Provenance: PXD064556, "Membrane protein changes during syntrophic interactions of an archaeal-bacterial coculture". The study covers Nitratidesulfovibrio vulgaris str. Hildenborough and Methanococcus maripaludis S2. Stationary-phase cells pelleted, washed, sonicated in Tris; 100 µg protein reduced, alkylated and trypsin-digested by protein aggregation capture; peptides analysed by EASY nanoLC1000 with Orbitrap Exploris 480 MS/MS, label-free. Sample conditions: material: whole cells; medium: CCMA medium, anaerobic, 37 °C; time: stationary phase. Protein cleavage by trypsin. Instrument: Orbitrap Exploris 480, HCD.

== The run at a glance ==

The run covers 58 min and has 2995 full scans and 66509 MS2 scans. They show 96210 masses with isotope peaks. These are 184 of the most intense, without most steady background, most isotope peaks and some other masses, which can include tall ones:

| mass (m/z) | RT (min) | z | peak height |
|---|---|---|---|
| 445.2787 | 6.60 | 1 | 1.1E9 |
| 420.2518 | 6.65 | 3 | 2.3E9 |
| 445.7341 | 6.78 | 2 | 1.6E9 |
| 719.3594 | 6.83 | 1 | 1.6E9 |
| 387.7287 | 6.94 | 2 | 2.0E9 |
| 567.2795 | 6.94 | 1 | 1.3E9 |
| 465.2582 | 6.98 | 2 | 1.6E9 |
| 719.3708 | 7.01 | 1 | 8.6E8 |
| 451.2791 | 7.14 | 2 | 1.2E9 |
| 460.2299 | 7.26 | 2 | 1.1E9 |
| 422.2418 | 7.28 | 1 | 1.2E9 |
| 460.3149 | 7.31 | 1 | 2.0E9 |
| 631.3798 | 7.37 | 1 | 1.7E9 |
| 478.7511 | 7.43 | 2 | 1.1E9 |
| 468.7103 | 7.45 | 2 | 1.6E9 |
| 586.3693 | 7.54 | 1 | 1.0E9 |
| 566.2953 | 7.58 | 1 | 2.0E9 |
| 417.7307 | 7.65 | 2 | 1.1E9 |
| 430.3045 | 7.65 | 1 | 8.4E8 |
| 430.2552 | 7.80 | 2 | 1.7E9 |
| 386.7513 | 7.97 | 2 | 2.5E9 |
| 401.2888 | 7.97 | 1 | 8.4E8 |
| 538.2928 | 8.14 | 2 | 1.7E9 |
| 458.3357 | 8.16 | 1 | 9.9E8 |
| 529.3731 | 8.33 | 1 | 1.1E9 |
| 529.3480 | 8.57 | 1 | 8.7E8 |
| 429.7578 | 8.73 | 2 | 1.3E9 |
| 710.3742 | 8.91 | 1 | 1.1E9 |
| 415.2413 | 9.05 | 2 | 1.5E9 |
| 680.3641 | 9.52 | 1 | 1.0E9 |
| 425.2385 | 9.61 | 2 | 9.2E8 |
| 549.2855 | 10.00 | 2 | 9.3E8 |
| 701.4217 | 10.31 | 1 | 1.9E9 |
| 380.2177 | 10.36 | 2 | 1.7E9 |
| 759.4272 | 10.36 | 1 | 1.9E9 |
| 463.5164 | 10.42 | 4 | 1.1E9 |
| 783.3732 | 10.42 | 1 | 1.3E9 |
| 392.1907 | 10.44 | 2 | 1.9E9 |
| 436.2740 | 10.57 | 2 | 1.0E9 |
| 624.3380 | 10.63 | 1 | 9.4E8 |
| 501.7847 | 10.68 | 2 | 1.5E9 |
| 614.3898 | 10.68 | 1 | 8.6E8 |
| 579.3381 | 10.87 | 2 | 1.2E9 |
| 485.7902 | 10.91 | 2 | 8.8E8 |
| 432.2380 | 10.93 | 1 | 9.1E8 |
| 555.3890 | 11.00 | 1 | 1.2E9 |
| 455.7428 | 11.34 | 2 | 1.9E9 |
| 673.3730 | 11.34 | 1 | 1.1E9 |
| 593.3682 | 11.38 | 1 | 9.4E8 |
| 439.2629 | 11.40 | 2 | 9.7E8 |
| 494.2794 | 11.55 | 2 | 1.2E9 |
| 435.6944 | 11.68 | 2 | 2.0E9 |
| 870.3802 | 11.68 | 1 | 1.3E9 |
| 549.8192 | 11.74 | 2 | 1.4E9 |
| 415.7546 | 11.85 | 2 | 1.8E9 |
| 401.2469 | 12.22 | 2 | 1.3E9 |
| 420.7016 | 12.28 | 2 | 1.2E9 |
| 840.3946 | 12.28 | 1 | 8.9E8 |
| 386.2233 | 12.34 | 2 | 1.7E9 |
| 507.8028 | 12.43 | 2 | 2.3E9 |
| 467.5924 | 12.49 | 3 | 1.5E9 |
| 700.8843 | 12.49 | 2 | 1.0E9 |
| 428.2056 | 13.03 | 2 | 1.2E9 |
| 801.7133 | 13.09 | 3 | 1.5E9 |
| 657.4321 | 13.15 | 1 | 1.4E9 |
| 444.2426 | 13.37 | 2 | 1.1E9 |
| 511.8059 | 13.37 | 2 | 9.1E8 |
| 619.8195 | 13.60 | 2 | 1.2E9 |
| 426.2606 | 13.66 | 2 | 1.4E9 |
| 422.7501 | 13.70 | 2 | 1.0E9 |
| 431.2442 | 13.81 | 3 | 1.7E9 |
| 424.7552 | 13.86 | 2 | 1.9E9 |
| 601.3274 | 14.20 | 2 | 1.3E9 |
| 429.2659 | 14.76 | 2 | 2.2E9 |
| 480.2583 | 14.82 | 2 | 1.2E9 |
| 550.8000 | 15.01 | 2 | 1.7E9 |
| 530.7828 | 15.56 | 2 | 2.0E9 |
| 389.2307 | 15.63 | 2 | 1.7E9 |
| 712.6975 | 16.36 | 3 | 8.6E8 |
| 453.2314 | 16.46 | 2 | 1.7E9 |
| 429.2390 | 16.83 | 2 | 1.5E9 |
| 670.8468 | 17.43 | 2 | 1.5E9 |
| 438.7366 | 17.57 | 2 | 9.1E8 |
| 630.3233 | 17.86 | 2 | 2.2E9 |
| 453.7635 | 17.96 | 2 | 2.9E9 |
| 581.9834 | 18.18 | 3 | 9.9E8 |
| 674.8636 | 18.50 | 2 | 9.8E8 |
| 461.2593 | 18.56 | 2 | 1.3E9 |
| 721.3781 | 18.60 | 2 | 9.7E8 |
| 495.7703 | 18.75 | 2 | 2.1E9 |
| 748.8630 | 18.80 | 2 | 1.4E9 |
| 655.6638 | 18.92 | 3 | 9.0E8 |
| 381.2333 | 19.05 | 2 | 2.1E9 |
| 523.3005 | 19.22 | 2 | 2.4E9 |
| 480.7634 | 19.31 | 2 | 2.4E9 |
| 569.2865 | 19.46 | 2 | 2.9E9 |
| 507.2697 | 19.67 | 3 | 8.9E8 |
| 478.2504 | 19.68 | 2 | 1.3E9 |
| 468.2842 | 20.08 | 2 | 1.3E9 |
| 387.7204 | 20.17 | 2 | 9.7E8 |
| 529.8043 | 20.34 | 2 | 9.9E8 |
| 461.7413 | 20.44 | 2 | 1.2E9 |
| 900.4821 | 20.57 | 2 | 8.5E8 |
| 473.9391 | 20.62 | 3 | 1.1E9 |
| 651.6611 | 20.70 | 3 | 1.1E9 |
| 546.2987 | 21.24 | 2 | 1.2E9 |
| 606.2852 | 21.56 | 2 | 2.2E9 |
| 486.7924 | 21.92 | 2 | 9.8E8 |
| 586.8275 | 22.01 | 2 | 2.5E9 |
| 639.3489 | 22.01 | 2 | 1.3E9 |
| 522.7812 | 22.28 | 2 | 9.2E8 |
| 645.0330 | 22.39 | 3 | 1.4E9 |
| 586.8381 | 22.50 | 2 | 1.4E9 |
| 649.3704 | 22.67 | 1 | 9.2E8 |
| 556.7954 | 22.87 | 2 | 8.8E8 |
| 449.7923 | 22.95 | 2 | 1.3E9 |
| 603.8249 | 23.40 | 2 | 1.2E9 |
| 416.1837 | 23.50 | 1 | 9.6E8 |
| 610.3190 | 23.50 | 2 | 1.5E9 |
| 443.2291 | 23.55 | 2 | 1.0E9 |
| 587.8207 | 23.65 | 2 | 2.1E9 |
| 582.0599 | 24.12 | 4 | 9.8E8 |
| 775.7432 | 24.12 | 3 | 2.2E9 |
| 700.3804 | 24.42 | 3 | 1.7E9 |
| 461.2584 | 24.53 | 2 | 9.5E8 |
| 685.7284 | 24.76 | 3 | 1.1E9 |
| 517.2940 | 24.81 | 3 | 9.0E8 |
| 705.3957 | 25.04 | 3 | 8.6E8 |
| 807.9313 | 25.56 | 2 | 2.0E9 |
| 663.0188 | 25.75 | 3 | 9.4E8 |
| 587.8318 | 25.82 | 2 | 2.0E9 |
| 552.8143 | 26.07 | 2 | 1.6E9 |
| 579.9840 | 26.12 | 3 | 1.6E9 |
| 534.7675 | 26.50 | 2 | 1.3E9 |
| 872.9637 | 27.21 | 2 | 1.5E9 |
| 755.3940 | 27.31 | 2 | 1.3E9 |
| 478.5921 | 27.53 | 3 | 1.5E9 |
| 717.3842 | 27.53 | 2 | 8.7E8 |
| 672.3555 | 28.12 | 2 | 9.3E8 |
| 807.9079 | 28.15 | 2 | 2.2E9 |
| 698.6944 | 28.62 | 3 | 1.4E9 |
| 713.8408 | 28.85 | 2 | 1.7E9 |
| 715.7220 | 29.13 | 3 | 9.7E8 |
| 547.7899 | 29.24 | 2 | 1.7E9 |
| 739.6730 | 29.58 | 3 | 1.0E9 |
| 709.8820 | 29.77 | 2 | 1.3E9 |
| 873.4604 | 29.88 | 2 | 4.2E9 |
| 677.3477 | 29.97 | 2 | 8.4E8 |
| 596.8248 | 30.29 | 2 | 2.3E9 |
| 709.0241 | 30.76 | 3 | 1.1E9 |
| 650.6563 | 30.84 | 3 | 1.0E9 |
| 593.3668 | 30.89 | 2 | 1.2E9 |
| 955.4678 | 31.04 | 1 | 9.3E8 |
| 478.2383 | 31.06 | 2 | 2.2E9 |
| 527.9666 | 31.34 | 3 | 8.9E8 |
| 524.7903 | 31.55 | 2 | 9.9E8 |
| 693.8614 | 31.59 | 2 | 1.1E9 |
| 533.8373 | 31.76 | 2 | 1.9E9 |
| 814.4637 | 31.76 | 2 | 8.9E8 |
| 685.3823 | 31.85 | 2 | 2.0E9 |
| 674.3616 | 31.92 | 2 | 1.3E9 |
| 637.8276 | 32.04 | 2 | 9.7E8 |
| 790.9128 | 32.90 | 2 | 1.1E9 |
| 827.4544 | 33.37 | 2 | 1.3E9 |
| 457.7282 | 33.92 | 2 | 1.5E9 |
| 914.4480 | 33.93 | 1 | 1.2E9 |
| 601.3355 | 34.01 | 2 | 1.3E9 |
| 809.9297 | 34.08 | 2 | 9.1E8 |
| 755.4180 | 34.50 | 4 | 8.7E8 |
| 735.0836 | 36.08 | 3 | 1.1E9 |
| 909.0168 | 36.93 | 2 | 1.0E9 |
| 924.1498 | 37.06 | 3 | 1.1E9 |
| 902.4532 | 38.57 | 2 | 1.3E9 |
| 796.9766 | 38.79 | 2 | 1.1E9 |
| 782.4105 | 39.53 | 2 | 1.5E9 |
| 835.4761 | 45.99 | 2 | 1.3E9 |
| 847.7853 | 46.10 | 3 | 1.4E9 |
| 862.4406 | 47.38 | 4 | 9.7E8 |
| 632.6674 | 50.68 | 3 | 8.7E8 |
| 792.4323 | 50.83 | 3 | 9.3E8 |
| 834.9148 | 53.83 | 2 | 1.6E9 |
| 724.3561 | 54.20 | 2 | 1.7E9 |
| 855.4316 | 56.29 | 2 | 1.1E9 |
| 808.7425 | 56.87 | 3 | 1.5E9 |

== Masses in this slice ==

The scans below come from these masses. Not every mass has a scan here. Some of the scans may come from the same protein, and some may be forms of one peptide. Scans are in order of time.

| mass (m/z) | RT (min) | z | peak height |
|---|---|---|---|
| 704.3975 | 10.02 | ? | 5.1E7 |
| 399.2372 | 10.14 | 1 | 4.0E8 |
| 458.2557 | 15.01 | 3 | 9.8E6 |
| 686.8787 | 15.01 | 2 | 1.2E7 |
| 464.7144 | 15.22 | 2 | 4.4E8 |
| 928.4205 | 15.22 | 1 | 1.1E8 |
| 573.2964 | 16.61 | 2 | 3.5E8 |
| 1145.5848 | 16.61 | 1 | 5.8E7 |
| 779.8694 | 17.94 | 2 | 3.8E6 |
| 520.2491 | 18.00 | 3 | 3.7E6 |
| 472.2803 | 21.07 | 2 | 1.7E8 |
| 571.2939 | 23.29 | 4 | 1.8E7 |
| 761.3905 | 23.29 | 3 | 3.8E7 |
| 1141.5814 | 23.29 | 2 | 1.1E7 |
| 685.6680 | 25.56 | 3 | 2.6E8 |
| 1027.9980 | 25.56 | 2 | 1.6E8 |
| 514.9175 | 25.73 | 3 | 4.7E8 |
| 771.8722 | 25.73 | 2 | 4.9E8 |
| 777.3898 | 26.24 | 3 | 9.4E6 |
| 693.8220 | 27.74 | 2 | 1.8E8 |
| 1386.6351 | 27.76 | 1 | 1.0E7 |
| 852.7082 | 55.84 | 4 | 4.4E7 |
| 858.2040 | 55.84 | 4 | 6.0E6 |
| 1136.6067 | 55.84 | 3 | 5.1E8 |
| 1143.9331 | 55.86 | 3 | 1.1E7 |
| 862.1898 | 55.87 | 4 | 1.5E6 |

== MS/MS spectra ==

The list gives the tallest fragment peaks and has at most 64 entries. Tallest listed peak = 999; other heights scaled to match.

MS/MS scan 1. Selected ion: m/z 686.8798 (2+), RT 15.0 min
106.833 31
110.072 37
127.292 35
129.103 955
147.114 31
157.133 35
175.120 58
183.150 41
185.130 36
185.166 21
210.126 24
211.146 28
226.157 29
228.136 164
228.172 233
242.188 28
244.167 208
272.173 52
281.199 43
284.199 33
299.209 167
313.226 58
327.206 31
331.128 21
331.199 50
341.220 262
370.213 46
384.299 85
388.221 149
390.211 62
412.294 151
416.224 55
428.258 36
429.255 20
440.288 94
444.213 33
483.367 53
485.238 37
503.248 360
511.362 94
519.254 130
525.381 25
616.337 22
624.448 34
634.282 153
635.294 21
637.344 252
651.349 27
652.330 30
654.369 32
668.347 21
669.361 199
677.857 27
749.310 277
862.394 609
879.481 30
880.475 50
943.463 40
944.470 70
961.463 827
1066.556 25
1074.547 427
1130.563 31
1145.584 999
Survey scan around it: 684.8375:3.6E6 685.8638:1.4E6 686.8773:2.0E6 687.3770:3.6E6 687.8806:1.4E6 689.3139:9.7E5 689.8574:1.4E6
Ions assigned: 175.120: y1 | 390.211: y4 | 519.254: y5 | 634.282: y6 | 749.310: y7 | 862.394: y8 | 961.463: y9 | 1074.547: y10 | 1145.584: y11 | 637.344: y12++ | 228.172: b2 | 299.209: b3 | 412.294: b4 | 511.362: b5 | 624.448: b6 | 211.146: b2-NH3 | 281.199: b3-H2O | 384.299: a4 | 483.367: a5 | 157.133: internal AI-CO | 185.130: internal AI | 284.199: internal AIV | 313.226: internal KAI
Candidates:
1. VKAIVIDDEGGTR	99%

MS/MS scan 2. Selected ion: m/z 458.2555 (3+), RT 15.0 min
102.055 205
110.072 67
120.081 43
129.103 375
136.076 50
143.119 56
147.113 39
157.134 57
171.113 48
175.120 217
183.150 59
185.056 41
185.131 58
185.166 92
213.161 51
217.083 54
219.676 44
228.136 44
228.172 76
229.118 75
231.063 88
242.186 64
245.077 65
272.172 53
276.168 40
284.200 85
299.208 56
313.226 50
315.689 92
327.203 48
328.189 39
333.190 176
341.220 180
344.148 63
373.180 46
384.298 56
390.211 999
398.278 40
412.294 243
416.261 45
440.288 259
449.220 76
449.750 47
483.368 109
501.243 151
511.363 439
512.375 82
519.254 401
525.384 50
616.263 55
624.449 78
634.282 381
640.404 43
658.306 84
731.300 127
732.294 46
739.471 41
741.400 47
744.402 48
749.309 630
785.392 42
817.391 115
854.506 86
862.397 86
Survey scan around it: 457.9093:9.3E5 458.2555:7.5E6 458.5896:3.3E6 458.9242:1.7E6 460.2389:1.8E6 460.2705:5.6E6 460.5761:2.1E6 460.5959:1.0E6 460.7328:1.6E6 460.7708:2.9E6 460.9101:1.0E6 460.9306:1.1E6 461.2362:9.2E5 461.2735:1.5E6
The same neutral mass as scan 1, at another charge and at about the same time. Recurring here: that scan's b5, b6, y1, y4, y5, y6, y7 and y8.
Ions assigned: 175.120: y1 | 276.168: y2 | 333.190: y3 | 390.211: y4 | 519.254: y5 | 634.282: y6 | 749.309: y7 | 862.397: y8 | 228.172: b2 | 299.208: b3 | 412.294: b4 | 511.363: b5 | 624.449: b6 | 739.471: b7 | 854.506: b8 | 501.243: y5-H2O | 731.300: y7-H2O | 384.298: a4 | 483.368: a5 | 157.134: internal AI-CO | 185.131: internal AI | 185.166: internal IV-CO | 213.161: internal IV | 217.083: internal DE-CO | 229.118: internal ID | 231.063: internal DD | 245.077: internal DE | 284.200: internal AIV | 313.226: internal KAI | 328.189: internal VID | 344.148: internal IDD | 102.055: immonium E
Candidates:
1. VKAIVIDDEGGTR	98%

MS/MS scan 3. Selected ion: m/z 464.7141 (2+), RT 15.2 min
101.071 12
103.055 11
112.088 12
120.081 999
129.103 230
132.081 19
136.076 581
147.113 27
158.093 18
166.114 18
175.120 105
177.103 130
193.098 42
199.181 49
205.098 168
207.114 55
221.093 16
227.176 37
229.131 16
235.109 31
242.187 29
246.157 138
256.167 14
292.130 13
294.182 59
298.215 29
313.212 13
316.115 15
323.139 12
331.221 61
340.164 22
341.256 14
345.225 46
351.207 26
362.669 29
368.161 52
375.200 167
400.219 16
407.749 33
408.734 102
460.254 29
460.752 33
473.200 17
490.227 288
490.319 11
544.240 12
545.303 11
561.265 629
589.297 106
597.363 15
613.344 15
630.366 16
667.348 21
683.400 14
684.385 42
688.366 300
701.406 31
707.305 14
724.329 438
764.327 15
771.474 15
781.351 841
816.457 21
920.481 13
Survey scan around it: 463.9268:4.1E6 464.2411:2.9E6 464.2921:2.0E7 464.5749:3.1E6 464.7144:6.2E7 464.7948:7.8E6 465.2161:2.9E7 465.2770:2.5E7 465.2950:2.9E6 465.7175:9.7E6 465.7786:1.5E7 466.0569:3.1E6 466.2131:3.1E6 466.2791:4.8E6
Ions assigned: 175.120: y1 | 246.157: y2 | 375.200: y3 | 490.227: y4 | 561.265: y5 | 724.329: y6 | 362.669: y6++ | 781.351: y7 | 205.098: b2 | 368.161: b3 | 158.093: y1-NH3 | 229.131: y2-NH3 | 473.200: y4-NH3 | 544.240: y5-NH3 | 707.305: y6-NH3 | 764.327: y7-NH3 | 177.103: a2 | 340.164: a3 | 193.098: internal GY-CO | 207.114: internal YA-CO | 221.093: internal GY | 235.109: internal YA | 292.130: internal GYA | 316.115: internal ADE | 112.088: immonium R-NH3 | 120.081: immonium F | 136.076: immonium Y
Candidates:
1. FGYADEAR	99%

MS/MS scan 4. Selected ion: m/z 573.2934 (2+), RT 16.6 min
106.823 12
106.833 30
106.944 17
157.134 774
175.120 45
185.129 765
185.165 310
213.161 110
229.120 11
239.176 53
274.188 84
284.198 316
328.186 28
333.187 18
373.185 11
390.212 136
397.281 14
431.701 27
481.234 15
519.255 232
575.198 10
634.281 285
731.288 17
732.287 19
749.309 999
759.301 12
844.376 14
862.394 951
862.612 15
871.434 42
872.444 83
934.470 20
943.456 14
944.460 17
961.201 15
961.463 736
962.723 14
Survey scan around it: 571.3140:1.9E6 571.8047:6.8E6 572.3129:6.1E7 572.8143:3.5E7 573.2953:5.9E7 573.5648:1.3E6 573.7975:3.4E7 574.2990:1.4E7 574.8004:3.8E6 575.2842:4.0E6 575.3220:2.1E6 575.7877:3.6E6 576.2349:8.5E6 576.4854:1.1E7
Relative to scan 2, this peptide measures about 227.17 Da lighter. The peaks in common include scan 2's y1, y3, y4, y5, y6, y7 and y8. Shifted by that mass: scan 2's b5 to 284.198 (b3 here), b6 to 397.281 (b4 here).
Ions assigned: 175.120: y1 | 333.187: y3 | 390.212: y4 | 519.255: y5 | 634.281: y6 | 749.309: y7 | 862.394: y8 | 431.701: y8++ | 961.463: y9 | 481.234: y9++ | 185.129: b2 | 284.198: b3 | 397.281: b4 | 373.185: y4-NH3 | 732.287: y7-NH3 | 844.376: y8-H2O | 943.456: y9-H2O | 157.134: a2 | 185.165: internal IV-CO | 213.161: internal IV | 229.120: internal ID | 328.186: internal VID | 944.460: y9-H2O iso1
Candidates:
1. AIVIDDEGGTR	90%

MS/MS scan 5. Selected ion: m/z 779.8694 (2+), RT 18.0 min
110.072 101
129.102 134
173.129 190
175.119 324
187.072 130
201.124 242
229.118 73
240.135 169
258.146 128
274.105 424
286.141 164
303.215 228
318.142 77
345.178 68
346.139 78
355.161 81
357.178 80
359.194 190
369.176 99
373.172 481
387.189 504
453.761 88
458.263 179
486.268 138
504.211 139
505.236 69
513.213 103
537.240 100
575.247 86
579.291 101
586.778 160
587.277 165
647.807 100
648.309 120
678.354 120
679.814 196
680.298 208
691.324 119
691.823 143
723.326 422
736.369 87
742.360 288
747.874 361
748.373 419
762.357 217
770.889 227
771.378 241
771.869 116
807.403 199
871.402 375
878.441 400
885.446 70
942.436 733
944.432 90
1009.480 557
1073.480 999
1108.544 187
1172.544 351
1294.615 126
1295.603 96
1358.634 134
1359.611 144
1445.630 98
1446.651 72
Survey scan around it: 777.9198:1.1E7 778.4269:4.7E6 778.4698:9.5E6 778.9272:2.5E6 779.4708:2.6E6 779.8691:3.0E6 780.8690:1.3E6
Ions assigned: 175.119: y1 | 303.215: y2 | 579.291: y4 | 742.360: y5 | 871.402: y6 | 942.436: y7 | 1073.480: y8 | 537.240: y8++ | 1172.544: y9 | 586.778: y9++ | 679.814: y11++ | 723.326: y12++ | 201.124: b2 | 258.146: b3 | 387.189: b4 | 807.403: y6-CH4SO | 878.441: y7-CH4SO | 1009.480: y8-CH4SO | 1108.544: y9-CH4SO | 1294.615: y11-CH4SO | 647.807: y11-CH4SO++ | 691.324: y12-CH4SO++ | 240.135: b3-H2O | 369.176: b4-H2O | 173.129: a2 | 359.194: a4 | 747.874: precursor-CH4SO++ | 187.072: internal GE | 229.118: internal EV | 274.105: internal SGE | 286.141: internal GEV | 373.172: internal SGEV | 587.277: y9++ iso1 | 648.309: y11-CH4SO++ iso1 | 691.823: y12-CH4SO++ iso1 | 748.373: precursor-CH4SO++ iso1
Candidates:
1. ISGEVMAEYM[Oxidation]EKR	99%

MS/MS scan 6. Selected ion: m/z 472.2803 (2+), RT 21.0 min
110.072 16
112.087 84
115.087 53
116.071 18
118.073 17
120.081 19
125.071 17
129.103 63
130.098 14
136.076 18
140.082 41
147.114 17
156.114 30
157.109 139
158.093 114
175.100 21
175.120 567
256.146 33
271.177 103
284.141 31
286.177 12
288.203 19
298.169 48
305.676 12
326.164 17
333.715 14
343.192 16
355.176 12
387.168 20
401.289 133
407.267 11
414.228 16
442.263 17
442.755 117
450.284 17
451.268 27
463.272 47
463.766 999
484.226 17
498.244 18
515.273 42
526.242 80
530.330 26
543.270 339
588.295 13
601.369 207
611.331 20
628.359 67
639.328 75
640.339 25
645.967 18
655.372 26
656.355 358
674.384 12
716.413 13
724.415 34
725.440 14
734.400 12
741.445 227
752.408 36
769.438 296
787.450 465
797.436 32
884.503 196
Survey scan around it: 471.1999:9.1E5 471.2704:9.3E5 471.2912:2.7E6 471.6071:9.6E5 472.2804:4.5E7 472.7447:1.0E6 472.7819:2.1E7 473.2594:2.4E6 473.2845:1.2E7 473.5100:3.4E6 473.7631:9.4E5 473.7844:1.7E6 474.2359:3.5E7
Ions assigned: 175.120: y1 | 288.203: y2 | 401.289: y3 | 530.330: y4 | 601.369: y5 | 787.450: y6 | 343.192: b2 | 414.228: b3 | 543.270: b4 | 656.355: b5 | 769.438: b6 | 157.109: y1-H2O | 158.093: y1-NH3 | 271.177: y2-NH3 | 326.164: b2-NH3 | 526.242: b4-NH3 | 639.328: b5-NH3 | 752.408: b6-NH3 | 515.273: a4 | 628.359: a5 | 741.445: a6 | 463.272: precursor-H2O++ | 463.766: precursor-NH3++ | 387.168: internal WAE | 112.087: immonium R-NH3
Candidates:
1. RWAEILR	99%

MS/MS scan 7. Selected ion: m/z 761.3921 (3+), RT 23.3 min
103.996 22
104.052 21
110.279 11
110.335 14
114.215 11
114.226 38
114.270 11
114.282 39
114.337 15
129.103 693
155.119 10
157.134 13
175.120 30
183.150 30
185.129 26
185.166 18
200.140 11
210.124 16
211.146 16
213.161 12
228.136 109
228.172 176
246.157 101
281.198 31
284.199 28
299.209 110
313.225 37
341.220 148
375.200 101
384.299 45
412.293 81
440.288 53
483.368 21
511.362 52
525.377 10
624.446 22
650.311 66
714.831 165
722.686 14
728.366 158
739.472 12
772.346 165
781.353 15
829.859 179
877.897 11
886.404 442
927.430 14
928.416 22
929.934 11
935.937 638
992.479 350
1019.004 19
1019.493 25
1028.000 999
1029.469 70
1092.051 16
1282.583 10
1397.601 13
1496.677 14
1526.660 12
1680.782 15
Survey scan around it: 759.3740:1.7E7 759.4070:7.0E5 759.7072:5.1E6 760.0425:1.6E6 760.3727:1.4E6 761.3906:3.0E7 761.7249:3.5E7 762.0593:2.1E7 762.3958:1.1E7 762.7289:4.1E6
Relative to scan 1, this peptide measures about 909.41 Da heavier. The peaks in common include that scan's b2, b3, b4, b5, b6 and y1. Moved by the same mass, divided by the ion's charge: that scan's y12++ to 1092.051 (y20++ here).
Ions assigned: 175.120: y1 | 246.157: y2 | 375.200: y3 | 781.353: y7 | 928.416: y8 | 650.311: y12++ | 714.831: y13++ | 772.346: y14++ | 829.859: y15++ | 886.404: y16++ | 935.937: y17++ | 992.479: y18++ | 1028.000: y19++ | 1092.051: y20++ | 728.366: y20+++ | 228.172: b2 | 299.209: b3 | 412.293: b4 | 511.362: b5 | 624.446: b6 | 739.472: b7 | 1019.004: b19++ | 1282.583: y12-NH3 | 1526.660: y14-NH3 | 877.897: y16-NH3++ | 927.430: y17-NH3++ | 1019.493: y19-NH3++ | 211.146: b2-NH3 | 281.198: b3-H2O | 384.299: a4 | 483.368: a5 | 157.134: internal AI-CO | 185.129: internal AI | 185.166: internal IV-CO | 200.140: internal KA | 213.161: internal IV | 284.199: internal AIV | 313.225: internal KAI
Candidates:
1. VKAIVIDDEGGTRFGYADEAR	99%

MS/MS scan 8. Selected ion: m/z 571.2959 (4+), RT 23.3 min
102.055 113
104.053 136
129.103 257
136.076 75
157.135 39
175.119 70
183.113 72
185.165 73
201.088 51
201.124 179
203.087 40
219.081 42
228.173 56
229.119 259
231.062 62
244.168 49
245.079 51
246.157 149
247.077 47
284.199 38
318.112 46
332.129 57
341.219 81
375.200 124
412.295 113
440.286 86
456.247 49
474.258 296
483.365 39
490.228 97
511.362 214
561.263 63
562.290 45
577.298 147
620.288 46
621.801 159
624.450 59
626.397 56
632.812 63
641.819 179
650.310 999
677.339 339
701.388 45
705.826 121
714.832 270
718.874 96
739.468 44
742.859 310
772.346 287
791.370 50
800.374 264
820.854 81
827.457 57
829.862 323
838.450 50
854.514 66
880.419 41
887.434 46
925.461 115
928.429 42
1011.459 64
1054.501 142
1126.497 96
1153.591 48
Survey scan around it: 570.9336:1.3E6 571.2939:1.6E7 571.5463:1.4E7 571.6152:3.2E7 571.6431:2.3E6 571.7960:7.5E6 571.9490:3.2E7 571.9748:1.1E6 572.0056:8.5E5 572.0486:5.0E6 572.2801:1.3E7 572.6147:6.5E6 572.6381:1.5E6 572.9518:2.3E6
The same neutral mass as scan 7, in a different charge state and at about the same time. Recurring here: that scan's y1, y2, y3, y8, y12++, y13++, y14++ and y15++.
Ions assigned: 175.119: y1 | 246.157: y2 | 375.200: y3 | 490.228: y4 | 561.263: y5 | 928.429: y8 | 621.801: y11++ | 650.310: y12++ | 714.832: y13++ | 772.346: y14++ | 829.862: y15++ | 228.173: b2 | 412.295: b4 | 511.362: b5 | 624.450: b6 | 739.468: b7 | 854.514: b8 | 705.826: y13-H2O++ | 820.854: y15-H2O++ | 483.365: a5 | 201.088: internal EA | 231.062: internal DD | 245.079: internal DE | 284.199: internal AIV | 102.055: immonium E | 136.076: immonium Y
Candidates:
1. VKAIVIDDEGGTRFGYADEAR	99%
Looks chimeric with: LDMAEVESHNIPTEK/3 at m/z 571.61, with 229.119: b2 | 474.258: y4 | 701.388: y6 | 838.450: y7 | 1153.591: y10

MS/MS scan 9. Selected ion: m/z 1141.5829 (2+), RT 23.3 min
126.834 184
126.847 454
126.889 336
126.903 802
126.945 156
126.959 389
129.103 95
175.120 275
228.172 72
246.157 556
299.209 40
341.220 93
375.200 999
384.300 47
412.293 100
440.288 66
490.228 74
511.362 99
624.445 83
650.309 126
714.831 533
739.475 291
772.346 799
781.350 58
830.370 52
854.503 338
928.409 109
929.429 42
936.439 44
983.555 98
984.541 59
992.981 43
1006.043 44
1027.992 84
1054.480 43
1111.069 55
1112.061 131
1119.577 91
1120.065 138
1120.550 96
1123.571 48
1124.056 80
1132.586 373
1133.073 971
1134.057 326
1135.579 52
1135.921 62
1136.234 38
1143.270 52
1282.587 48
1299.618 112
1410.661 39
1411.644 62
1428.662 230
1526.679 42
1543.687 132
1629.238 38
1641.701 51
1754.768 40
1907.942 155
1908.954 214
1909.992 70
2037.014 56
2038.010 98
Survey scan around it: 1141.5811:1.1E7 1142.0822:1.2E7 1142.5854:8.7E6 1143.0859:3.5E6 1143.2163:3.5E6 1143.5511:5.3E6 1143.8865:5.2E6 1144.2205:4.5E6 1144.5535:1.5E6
The same neutral mass as scan 7, in a different charge state and at about the same time. The peaks in common include that scan's y1, y2, y3, y7, y12++, y13++, y14++ and y19++.
Ions assigned: 175.120: y1 | 246.157: y2 | 375.200: y3 | 490.228: y4 | 781.350: y7 | 1299.618: y12 | 650.309: y12++ | 1428.662: y13 | 714.831: y13++ | 1543.687: y14 | 772.346: y14++ | 1027.992: y19++ | 228.172: b2 | 299.209: b3 | 412.293: b4 | 511.362: b5 | 624.445: b6 | 739.475: b7 | 854.503: b8 | 983.555: b9 | 1907.942: b18 | 2037.014: b19 | 1282.587: y12-NH3 | 1754.768: y16-NH3 | 384.300: a4 | 1133.073: precursor-NH3++ | 1908.954: b18 iso1 | 2038.010: b19 iso1
Candidates:
1. VKAIVIDDEGGTRFGYADEAR	99%

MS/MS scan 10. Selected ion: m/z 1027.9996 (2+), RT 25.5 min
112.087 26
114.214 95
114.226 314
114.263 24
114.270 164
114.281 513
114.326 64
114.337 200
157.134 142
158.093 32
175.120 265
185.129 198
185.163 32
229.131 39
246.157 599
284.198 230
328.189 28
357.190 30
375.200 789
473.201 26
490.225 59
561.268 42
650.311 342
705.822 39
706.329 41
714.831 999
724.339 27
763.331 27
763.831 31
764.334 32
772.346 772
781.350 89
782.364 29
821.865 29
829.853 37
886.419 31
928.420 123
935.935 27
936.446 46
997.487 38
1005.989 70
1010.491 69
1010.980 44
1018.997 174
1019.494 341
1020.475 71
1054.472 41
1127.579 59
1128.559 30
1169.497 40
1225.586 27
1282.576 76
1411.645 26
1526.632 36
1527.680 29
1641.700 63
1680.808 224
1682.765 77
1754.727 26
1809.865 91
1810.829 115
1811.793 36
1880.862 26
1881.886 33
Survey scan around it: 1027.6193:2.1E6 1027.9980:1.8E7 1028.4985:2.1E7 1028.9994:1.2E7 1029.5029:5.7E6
Against scan 9, the neutral mass is about 227.17 Da lighter. Shared peaks include that scan's y1, y2, y3, y4, y7, y12++, y13++ and y14++. Moved by the same mass: that scan's b4 to 185.129 (b2 here), b5 to 284.198 (b3 here), b18 to 1680.808 (b16 here).
Ions assigned: 175.120: y1 | 246.157: y2 | 375.200: y3 | 490.225: y4 | 561.268: y5 | 781.350: y7 | 928.420: y8 | 650.311: y12++ | 714.831: y13++ | 772.346: y14++ | 829.853: y15++ | 935.935: y17++ | 185.129: b2 | 284.198: b3 | 1127.579: b11 | 1680.808: b16 | 1880.862: b18 | 158.093: y1-NH3 | 229.131: y2-NH3 | 357.190: y3-H2O | 473.201: y4-NH3 | 1282.576: y12-NH3 | 705.822: y13-H2O++ | 763.831: y14-NH3++ | 157.134: a2 | 1018.997: precursor-H2O++ | 328.189: internal VID | 112.087: immonium R-NH3 | 706.329: y13-H2O++ iso1 | 764.334: y14-NH3++ iso1 | 1019.494: precursor-H2O++ iso1
Candidates:
1. AIVIDDEGGTRFGYADEAR	99%

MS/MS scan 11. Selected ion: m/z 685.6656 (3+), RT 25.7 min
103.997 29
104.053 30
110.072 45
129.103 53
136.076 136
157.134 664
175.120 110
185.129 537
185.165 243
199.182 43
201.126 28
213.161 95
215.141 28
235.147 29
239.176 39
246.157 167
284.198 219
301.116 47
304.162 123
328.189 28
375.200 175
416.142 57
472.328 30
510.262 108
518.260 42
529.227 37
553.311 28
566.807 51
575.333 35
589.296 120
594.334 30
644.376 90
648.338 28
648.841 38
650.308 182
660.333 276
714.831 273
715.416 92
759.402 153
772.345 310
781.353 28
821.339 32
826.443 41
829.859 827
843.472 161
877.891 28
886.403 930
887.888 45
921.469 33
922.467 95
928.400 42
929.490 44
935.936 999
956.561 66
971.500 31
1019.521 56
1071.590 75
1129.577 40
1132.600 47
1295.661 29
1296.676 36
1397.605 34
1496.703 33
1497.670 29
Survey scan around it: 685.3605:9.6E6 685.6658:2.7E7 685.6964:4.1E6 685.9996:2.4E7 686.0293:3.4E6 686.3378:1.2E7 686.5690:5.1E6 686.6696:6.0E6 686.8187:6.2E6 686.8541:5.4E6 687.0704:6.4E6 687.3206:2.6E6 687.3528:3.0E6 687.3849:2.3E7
The same neutral mass as scan 10, at another charge and at about the same time. The peaks in common include that scan's y2, y3, y7, y12++, y13++, y14++, y15++ and y17++.
Ions assigned: 175.120: y1 | 246.157: y2 | 375.200: y3 | 781.353: y7 | 650.308: y12++ | 714.831: y13++ | 772.345: y14++ | 829.859: y15++ | 886.403: y16++ | 935.936: y17++ | 185.129: b2 | 284.198: b3 | 821.339: y15-NH3++ | 877.891: y16-NH3++ | 157.134: a2 | 136.076: immonium Y
Candidates:
1. AIVIDDEGGTRFGYADEAR	99%
Looks chimeric with: IVDKHPDVDIYVAAVDER/3 at m/z 685.36, with 213.161: b2 | 304.162: y2 | 328.189: b3 | 518.260: y4 | 589.296: y5 | 660.333: y6 | 759.402: y7 | 922.467: y8 | 1019.521: b9 | 1132.600: b10 | 1295.661: b11

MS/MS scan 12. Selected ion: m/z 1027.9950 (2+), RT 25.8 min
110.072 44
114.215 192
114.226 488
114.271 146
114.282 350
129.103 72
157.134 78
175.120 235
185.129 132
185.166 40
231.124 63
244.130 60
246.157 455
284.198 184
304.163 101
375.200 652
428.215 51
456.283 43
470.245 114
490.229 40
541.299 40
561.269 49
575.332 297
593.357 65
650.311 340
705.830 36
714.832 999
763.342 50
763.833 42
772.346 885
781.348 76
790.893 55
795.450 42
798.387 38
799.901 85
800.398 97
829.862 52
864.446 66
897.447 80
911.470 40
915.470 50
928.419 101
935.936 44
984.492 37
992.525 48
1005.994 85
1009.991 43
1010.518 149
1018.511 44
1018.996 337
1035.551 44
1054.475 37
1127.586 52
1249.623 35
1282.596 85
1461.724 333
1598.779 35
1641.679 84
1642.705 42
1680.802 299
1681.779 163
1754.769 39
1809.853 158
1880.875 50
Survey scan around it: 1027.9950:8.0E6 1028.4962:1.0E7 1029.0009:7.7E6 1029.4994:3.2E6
Same neutral mass as scan 11, at another charge and at about the same time. Shared peaks include scan 11's y2, y3, y7, y12++, y13++, y14++, y15++ and y17++.
Ions assigned: 175.120: y1 | 246.157: y2 | 375.200: y3 | 490.229: y4 | 561.269: y5 | 781.348: y7 | 928.419: y8 | 650.311: y12++ | 714.832: y13++ | 772.346: y14++ | 829.862: y15++ | 935.936: y17++ | 185.129: b2 | 284.198: b3 | 1680.802: b16 | 1809.853: b17 | 1880.875: b18 | 763.342: y7-H2O | 1282.596: y12-NH3 | 705.830: y13-H2O++ | 763.833: y14-NH3++ | 1641.679: y15-NH3 | 1754.769: y16-NH3 | 157.134: a2 | 1018.996: precursor-H2O++
Candidates:
1. AIVIDDEGGTRFGYADEAR	99%

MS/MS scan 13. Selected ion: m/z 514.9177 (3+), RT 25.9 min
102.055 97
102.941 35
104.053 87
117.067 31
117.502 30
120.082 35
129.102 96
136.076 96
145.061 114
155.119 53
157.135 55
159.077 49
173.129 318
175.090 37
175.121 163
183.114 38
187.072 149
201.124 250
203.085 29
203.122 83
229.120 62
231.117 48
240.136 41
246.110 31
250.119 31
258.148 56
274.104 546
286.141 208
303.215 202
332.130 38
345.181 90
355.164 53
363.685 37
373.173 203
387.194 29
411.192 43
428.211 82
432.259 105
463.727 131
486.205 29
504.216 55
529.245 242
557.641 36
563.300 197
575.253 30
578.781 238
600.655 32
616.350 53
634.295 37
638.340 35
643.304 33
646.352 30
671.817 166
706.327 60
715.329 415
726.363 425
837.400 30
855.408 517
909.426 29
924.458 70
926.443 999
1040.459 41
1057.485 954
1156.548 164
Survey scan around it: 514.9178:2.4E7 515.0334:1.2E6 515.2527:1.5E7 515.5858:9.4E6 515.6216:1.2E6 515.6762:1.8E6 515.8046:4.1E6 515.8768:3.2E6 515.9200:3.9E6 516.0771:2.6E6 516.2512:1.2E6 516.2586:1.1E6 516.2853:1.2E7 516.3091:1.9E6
Relative to scan 5, this peptide measures about 15.99 Da lighter. Recurring here: that scan's b2, b3, b4, y1 and y2. Moved by the same mass: that scan's y4 to 563.300, y5 to 726.363, y6 to 855.408, y7 to 926.443, y8 to 1057.485.
Ions assigned: 175.121: y1 | 303.215: y2 | 432.259: y3 | 563.300: y4 | 726.363: y5 | 363.685: y5++ | 855.408: y6 | 428.211: y6++ | 926.443: y7 | 463.727: y7++ | 1057.485: y8 | 529.245: y8++ | 1156.548: y9 | 578.781: y9++ | 643.304: y10++ | 671.817: y11++ | 715.329: y12++ | 201.124: b2 | 258.148: b3 | 387.194: b4 | 837.400: y6-H2O | 909.426: y7-NH3 | 1040.459: y8-NH3 | 634.295: y10-H2O++ | 706.327: y12-H2O++ | 183.114: b2-H2O | 240.136: b3-H2O | 173.129: a2 | 117.067: internal SG-CO | 145.061: internal SG | 159.077: internal GE-CO | 175.090: internal MA-CO | 187.072: internal GE | 203.085: internal MA | 203.122: internal VM-CO | 229.120: internal EV | 231.117: internal VM | 274.104: internal SGE | 286.141: internal GEV | 332.130: internal MAE | 373.173: internal SGEV | 102.055: immonium E | 104.053: immonium M | 136.076: immonium Y
Candidates:
1. ISGEVMAEYMEKR	99%

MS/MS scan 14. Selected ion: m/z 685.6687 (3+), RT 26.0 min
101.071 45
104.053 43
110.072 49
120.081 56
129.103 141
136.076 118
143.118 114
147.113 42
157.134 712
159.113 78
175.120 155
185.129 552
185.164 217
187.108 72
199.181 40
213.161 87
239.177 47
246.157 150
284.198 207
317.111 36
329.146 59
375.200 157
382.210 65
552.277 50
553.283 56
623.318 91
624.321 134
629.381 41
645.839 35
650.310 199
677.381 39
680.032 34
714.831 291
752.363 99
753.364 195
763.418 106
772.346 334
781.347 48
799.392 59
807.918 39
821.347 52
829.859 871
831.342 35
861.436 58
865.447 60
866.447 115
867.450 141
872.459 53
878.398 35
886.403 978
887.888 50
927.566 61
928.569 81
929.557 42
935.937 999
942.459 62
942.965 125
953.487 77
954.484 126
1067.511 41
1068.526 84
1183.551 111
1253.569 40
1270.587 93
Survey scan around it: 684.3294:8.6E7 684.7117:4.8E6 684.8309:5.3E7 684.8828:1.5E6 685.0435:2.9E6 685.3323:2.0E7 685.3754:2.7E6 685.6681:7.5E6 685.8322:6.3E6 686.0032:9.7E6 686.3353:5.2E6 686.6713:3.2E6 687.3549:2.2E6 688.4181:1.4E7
Same neutral mass as scan 10, at another charge. The peaks in common include that scan's y2, y3, y7, y12++, y13++, y14++, y15++ and y17++.
Ions assigned: 175.120: y1 | 246.157: y2 | 375.200: y3 | 781.347: y7 | 650.310: y12++ | 714.831: y13++ | 772.346: y14++ | 829.859: y15++ | 886.403: y16++ | 935.937: y17++ | 185.129: b2 | 284.198: b3 | 821.347: y15-NH3++ | 157.134: a2 | 185.164: internal IV-CO | 213.161: internal IV | 120.081: immonium F | 136.076: immonium Y
Candidates:
1. AIVIDDEGGTRFGYADEAR	99%
Looks chimeric with: VSDNSLEATFER/2 at m/z 684.33, with 187.108: b2 | 552.277: y4 | 623.318: y5 | 752.363: y6 | 865.447: y7

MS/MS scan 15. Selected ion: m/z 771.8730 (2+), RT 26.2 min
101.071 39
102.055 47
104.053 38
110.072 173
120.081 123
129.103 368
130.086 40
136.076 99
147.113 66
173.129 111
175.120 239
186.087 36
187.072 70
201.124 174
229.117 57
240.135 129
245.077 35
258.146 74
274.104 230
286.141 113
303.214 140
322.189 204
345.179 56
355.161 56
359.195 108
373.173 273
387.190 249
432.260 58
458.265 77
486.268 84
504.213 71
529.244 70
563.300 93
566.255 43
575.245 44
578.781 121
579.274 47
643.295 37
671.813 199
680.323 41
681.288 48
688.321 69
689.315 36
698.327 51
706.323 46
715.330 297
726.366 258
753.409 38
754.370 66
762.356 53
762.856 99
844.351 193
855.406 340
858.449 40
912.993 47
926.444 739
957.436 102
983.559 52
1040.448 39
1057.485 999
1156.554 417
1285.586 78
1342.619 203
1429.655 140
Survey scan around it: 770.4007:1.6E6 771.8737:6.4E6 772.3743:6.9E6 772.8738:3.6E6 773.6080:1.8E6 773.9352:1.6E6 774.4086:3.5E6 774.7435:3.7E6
The same neutral mass as scan 13, at another charge and at about the same time. Shared peaks include scan 13's y6, y7, y8, y8++, y9, y9++, y11++ and y12++.
Ions assigned: 175.120: y1 | 303.214: y2 | 432.260: y3 | 563.300: y4 | 726.366: y5 | 855.406: y6 | 926.444: y7 | 1057.485: y8 | 529.244: y8++ | 1156.554: y9 | 578.781: y9++ | 1285.586: y10 | 1342.619: y11 | 671.813: y11++ | 1429.655: y12 | 715.330: y12++ | 201.124: b2 | 258.146: b3 | 387.190: b4 | 706.323: y12-H2O++ | 240.135: b3-H2O | 173.129: a2 | 359.195: a4 | 187.072: internal GE | 274.104: internal SGE | 286.141: internal GEV | 373.173: internal SGEV | 102.055: immonium E | 104.053: immonium M | 136.076: immonium Y
Candidates:
1. ISGEVMAEYMEKR	99%

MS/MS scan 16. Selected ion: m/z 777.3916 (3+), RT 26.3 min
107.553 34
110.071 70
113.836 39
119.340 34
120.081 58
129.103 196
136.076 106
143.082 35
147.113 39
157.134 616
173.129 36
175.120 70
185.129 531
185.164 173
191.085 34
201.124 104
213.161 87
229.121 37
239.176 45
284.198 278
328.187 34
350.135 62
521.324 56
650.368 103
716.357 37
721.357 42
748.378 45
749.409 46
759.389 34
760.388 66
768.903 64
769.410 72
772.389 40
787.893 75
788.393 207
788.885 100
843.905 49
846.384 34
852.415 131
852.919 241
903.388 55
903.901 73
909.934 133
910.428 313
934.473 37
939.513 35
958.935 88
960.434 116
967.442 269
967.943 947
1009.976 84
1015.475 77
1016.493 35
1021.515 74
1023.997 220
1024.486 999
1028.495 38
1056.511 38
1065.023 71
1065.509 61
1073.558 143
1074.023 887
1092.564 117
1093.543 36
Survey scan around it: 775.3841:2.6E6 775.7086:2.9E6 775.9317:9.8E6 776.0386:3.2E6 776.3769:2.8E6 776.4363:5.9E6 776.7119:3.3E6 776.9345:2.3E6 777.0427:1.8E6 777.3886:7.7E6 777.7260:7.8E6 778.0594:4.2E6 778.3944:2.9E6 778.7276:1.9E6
Compared with scan 10, the neutral mass is about 275.17 Da heavier. Shared peaks include scan 10's b2 and b3. Moved by the same mass, divided by the ion's charge: that scan's y2 to 521.324 (y4 here), y3 to 650.368 (y5 here), y7 to 1056.511 (y9 here), y12++ to 787.893 (y14++ here), y13++ to 852.415 (y15++ here).
Ions assigned: 147.113: y1 | 521.324: y4 | 650.368: y5 | 1056.511: y9 | 759.389: y13++ | 787.893: y14++ | 852.415: y15++ | 909.934: y16++ | 967.442: y17++ | 1023.997: y18++ | 185.129: b2 | 284.198: b3 | 129.103: y1-H2O | 748.378: y6-NH3 | 843.905: y15-NH3++ | 958.935: y17-NH3++ | 1015.475: y18-NH3++ | 1065.023: y19-NH3++ | 1009.976: b19-H2O++ | 157.134: a2 | 328.187: internal VID | 350.135: internal YAD | 120.081: immonium F | 136.076: immonium Y | 852.919: y15++ iso1
Candidates:
1. AIVIDDEGGTRFGYADEARFK	99%

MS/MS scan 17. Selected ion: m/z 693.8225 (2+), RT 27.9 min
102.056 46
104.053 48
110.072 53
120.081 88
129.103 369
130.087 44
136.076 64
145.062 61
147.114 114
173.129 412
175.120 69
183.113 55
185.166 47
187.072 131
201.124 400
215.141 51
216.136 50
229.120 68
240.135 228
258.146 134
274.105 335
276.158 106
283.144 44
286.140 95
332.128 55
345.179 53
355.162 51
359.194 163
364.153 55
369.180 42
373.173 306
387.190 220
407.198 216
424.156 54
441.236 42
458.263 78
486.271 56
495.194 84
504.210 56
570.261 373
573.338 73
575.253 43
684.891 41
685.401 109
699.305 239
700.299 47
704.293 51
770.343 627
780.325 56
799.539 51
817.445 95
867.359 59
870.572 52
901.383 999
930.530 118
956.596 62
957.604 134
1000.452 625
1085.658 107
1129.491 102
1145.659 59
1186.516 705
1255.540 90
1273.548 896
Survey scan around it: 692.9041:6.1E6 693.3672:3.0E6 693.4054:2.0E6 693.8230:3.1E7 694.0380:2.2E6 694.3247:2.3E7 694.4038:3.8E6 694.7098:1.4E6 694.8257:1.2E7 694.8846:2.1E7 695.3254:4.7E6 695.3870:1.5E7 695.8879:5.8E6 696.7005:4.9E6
Relative to scan 13, this peptide measures about 156.10 Da lighter. Recurring here: scan 13's b2, b3 and b4. Shifted by that mass: that scan's y2 to 147.114 (y1 here), y3 to 276.158 (y2 here), y4 to 407.198 (y3 here), y5 to 570.261 (y4 here), y6 to 699.305 (y5 here).
Ions assigned: 147.114: y1 | 276.158: y2 | 407.198: y3 | 570.261: y4 | 699.305: y5 | 770.343: y6 | 901.383: y7 | 1000.452: y8 | 1129.491: y9 | 1186.516: y10 | 1273.548: y11 | 201.124: b2 | 258.146: b3 | 387.190: b4 | 129.103: y1-H2O | 130.087: y1-NH3 | 1255.540: y11-H2O | 183.113: b2-H2O | 240.135: b3-H2O | 369.180: b4-H2O | 173.129: a2 | 359.194: a4 | 145.062: internal SG | 187.072: internal GE | 229.120: internal EV | 274.105: internal SGE | 286.140: internal GEV | 332.128: internal MAE | 364.153: internal AEY | 373.173: internal SGEV | 424.156: internal EYM | 495.194: internal MAEY | 102.056: immonium E | 104.053: immonium M | 136.076: immonium Y
Candidates:
1. ISGEVMAEYMEK	99%

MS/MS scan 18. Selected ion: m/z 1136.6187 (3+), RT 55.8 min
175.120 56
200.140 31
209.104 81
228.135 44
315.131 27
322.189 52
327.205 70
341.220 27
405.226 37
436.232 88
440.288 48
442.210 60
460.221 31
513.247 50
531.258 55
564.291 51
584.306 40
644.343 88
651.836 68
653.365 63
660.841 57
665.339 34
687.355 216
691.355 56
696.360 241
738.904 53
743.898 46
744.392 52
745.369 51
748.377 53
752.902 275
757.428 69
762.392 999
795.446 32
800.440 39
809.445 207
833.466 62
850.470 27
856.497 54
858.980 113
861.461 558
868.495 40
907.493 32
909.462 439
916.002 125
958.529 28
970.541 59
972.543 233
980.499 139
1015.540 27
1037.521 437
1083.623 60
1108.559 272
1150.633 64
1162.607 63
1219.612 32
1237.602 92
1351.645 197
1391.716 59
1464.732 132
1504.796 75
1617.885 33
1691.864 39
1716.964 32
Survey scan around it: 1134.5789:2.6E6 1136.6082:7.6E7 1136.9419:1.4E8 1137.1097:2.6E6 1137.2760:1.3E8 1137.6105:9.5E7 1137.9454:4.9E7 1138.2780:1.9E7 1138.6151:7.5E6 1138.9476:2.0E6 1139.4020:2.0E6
Ions assigned: 175.120: y1 | 322.189: y2 | 436.232: y3 | 564.291: y4 | 665.339: y5 | 762.392: y6 | 909.462: y7 | 980.499: y8 | 1037.521: y9 | 1108.559: y10 | 1237.602: y11 | 1351.645: y12 | 1464.732: y13 | 1691.864: y15 | 209.104: b2 | 405.226: b4 | 691.355: b7 | 748.377: b8 | 861.461: b9 | 1015.540: b11 | 1162.607: b12 | 660.841: b14++ | 1391.716: b15 | 696.360: b15++ | 1504.796: b16 | 752.902: b16++ | 1617.885: b17 | 809.445: b17++ | 1716.964: b18 | 858.980: b18++ | 916.002: b19++ | 972.543: b20++ | 1150.633: b23++ | 745.369: y6-NH3 | 651.836: b14-H2O++ | 687.355: b15-H2O++ | 743.898: b16-H2O++ | 800.440: b17-H2O++ | 850.470: b18-NH3++ | 907.493: b19-NH3++ | 833.466: a9 | 200.140: internal NI-CO | 228.135: internal NI | 315.131: internal NEA | 327.205: internal LVN | 341.220: internal NII | 440.288: internal ILVN | 460.221: internal PGFGT | 531.258: internal PGFGTA
Candidates:
1. AHPVTGQGLPGFGTAILVNIINEAGAFPTQNFR	90%

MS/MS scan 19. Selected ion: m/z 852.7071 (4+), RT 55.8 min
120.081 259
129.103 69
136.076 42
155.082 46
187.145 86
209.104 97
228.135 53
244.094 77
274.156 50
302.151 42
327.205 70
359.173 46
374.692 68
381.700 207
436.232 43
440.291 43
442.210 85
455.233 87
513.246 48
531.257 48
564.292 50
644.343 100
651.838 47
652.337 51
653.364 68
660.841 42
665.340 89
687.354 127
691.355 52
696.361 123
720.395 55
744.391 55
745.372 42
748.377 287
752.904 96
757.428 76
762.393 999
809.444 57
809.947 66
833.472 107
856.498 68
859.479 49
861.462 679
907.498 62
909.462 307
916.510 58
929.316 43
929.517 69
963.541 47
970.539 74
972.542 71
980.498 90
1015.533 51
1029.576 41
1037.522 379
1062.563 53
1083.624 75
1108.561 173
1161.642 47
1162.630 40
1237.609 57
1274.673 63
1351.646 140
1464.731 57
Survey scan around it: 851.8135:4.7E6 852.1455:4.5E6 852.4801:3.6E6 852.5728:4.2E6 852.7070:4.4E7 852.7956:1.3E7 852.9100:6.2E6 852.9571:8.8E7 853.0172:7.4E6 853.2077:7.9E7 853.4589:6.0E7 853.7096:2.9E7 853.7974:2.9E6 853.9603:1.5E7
Same neutral mass as scan 18, at another charge and at about the same time. Shared peaks include scan 18's y6, y7, y8, y9, y10, y11, y12 and y13.
Ions assigned: 436.232: y3 | 564.292: y4 | 665.340: y5 | 762.393: y6 | 381.700: y6++ | 909.462: y7 | 455.233: y7++ | 980.498: y8 | 1037.522: y9 | 1108.561: y10 | 1237.609: y11 | 1351.646: y12 | 1464.731: y13 | 209.104: b2 | 691.355: b7 | 748.377: b8 | 374.692: b8++ | 861.462: b9 | 1015.533: b11 | 660.841: b14++ | 696.361: b15++ | 752.904: b16++ | 809.444: b17++ | 972.542: b20++ | 745.372: y6-NH3 | 651.838: b14-H2O++ | 687.354: b15-H2O++ | 963.541: b20-H2O++ | 833.472: a9 | 155.082: internal PG | 228.135: internal NI | 244.094: internal NE | 302.151: internal PGF | 327.205: internal LVN | 359.173: internal PGFG | 440.291: internal ILVN | 531.257: internal PGFGTA | 120.081: immonium F | 652.337: b14-H2O++ iso1 | 809.947: b17++ iso1
Candidates:
1. AHPVTGQGLPGFGTAILVNIINEAGAFPTQNFR	99%

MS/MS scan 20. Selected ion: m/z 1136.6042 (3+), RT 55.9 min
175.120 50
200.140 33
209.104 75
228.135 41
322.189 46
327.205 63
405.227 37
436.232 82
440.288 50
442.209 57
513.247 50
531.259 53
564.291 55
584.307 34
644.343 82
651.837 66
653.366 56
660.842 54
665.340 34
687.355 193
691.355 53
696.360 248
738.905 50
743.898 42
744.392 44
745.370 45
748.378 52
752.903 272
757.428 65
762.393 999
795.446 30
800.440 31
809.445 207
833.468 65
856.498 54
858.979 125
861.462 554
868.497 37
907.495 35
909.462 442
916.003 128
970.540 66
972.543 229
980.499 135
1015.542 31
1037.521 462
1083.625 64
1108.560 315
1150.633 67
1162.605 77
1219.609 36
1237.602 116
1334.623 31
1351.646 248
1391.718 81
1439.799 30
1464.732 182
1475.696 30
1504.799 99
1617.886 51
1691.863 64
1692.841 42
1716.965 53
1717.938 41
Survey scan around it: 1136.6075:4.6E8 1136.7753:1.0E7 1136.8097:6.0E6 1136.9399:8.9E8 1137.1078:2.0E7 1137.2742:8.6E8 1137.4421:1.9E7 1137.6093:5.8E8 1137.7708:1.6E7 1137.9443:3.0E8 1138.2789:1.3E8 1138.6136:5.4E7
Same neutral mass as scan 19, in a different charge state and at about the same time. Shared peaks include scan 19's y6, y7, y8, y9, y10, y11, y12 and y13.
Ions assigned: 175.120: y1 | 322.189: y2 | 436.232: y3 | 564.291: y4 | 665.340: y5 | 762.393: y6 | 909.462: y7 | 980.499: y8 | 1037.521: y9 | 1108.560: y10 | 1237.602: y11 | 1351.646: y12 | 1464.732: y13 | 1691.863: y15 | 209.104: b2 | 405.227: b4 | 691.355: b7 | 748.378: b8 | 861.462: b9 | 1015.542: b11 | 1162.605: b12 | 660.842: b14++ | 1391.718: b15 | 696.360: b15++ | 1504.799: b16 | 752.903: b16++ | 1617.886: b17 | 809.445: b17++ | 1716.965: b18 | 858.979: b18++ | 916.003: b19++ | 972.543: b20++ | 1150.633: b23++ | 745.370: y6-NH3 | 1334.623: y12-NH3 | 651.837: b14-H2O++ | 687.355: b15-H2O++ | 743.898: b16-H2O++ | 800.440: b17-H2O++ | 907.495: b19-NH3++ | 833.468: a9 | 200.140: internal NI-CO | 228.135: internal NI | 327.205: internal LVN | 440.288: internal ILVN | 531.259: internal PGFGTA | 744.392: b16-H2O++ iso1
Candidates:
1. AHPVTGQGLPGFGTAILVNIINEAGAFPTQNFR	99%

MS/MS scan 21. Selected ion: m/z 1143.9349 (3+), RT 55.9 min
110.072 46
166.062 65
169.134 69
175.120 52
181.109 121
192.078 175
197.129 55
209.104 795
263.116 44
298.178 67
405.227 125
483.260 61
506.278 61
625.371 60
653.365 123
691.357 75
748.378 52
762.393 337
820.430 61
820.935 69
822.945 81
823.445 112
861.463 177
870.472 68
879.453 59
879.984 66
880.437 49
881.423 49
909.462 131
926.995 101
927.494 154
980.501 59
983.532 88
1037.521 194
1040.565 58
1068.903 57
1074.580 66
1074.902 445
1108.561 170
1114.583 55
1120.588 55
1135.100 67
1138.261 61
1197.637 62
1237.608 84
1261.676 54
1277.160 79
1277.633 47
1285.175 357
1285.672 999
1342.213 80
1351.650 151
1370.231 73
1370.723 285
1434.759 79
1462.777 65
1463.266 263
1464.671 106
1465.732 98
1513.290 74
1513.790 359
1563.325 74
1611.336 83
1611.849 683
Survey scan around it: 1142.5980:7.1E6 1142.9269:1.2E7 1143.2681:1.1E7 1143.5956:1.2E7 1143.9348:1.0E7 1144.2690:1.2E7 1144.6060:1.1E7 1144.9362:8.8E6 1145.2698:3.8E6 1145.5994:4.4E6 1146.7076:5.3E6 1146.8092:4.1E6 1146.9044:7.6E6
Ions assigned: no assignments
Candidates: no confident match

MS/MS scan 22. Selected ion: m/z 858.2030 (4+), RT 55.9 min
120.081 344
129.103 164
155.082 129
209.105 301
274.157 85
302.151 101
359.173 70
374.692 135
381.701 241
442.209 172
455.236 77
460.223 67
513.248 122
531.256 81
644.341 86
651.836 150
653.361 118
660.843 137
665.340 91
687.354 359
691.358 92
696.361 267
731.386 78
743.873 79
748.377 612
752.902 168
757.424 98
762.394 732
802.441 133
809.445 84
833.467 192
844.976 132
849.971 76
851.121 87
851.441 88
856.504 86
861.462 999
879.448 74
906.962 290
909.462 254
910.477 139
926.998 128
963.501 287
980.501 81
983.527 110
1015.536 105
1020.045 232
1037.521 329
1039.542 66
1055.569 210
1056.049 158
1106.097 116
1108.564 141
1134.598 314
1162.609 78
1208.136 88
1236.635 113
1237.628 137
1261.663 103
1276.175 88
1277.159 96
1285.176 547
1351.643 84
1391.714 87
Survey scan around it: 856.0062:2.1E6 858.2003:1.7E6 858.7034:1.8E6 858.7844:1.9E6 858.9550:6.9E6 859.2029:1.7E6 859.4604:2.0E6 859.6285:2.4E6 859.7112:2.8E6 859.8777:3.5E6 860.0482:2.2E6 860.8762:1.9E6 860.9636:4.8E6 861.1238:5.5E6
Ions assigned: no assignments
Candidates: not identified

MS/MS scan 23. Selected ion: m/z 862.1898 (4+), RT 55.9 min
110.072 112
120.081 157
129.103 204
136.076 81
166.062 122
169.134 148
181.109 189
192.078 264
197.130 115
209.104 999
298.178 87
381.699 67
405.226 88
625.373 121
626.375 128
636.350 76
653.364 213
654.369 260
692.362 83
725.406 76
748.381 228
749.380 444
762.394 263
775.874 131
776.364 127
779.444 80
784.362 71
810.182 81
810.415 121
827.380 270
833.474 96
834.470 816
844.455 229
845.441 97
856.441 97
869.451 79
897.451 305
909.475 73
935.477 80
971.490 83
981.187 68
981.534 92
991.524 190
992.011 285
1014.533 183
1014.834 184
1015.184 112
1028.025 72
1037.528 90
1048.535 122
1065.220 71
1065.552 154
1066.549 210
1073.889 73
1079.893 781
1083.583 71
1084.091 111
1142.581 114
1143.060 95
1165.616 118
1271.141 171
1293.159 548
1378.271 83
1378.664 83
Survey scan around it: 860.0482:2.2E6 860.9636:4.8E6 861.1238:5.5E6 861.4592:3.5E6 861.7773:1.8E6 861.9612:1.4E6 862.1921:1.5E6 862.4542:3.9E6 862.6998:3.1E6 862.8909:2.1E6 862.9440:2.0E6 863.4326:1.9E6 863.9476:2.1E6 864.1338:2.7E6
Ions assigned: 762.394: y6 | 381.699: y6++ | 909.475: y7 | 1037.528: y9 | 971.490: y17++ | 1028.025: y18++ | 1142.581: y21++ | 1293.159: y24++ | 209.104: b2 | 405.226: b4 | 748.381: b8 | 181.109: a2 | 298.178: internal PVT | 110.072: immonium H | 120.081: immonium F
Candidates:
1. AHPVTGQGLPGFGTAILVNIINEAGAFPTQNFR and a calcium ion in place of two protons (+37.947 Da), position not fixed by the fragments	40%
2. none of these	60%

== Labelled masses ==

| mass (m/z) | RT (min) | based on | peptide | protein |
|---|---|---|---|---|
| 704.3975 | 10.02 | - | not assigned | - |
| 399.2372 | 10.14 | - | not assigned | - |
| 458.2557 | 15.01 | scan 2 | VKAIVIDDEGGTR | aor |
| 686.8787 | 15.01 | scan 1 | VKAIVIDDEGGTR | aor |
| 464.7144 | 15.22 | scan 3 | FGYADEAR | aor |
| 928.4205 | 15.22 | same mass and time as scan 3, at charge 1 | FGYADEAR | aor |
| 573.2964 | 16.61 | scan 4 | AIVIDDEGGTR | aor |
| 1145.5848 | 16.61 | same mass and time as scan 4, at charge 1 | AIVIDDEGGTR | aor |
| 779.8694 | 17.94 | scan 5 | ISGEVMAEYM[Oxidation]EKR | aor |
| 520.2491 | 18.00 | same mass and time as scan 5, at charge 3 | ISGEVMAEYM[Oxidation]EKR | aor |
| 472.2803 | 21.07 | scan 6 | RWAEILR | aor |
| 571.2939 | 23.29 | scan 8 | VKAIVIDDEGGTRFGYADEAR | aor |
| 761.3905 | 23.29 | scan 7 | VKAIVIDDEGGTRFGYADEAR | aor |
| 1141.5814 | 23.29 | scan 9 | VKAIVIDDEGGTRFGYADEAR | aor |
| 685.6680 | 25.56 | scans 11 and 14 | AIVIDDEGGTRFGYADEAR | aor |
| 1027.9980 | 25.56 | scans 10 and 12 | AIVIDDEGGTRFGYADEAR | aor |
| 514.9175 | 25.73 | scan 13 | ISGEVMAEYMEKR | aor |
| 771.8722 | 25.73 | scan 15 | ISGEVMAEYMEKR | aor |
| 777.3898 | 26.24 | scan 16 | AIVIDDEGGTRFGYADEARFK | aor |
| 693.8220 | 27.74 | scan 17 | ISGEVMAEYMEK | aor |
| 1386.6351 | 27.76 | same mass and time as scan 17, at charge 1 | ISGEVMAEYMEK | aor |
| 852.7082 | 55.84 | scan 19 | AHPVTGQGLPGFGTAILVNIINEAGAFPTQNFR | aor |
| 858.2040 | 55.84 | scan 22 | not assigned | - |
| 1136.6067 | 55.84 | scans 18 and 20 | AHPVTGQGLPGFGTAILVNIINEAGAFPTQNFR | aor |
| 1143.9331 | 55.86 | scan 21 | not assigned | - |
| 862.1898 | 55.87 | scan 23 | AHPVTGQGLPGFGTAILVNIINEAGAFPTQNFR with a calcium ion in place of two protons (+37.947 Da) (unlocalised) (only a guess) | aor, if the peptide is right |

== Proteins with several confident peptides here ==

- Scans 1, 2, 3, 4, 5, 6, 7, 8, 9, 10, 11, 12, 13, 14, 15, 16, 17, 18, 19 and 20: 10 peptides of Aldehyde:ferredoxin oxidoreductase, tungsten-containing (aor, Q72CV4, Nitratidesulfovibrio vulgaris). These scans cover residues 198-220, 225-264 and 274-286 of its 576 residues. Scan 23 may belong here too.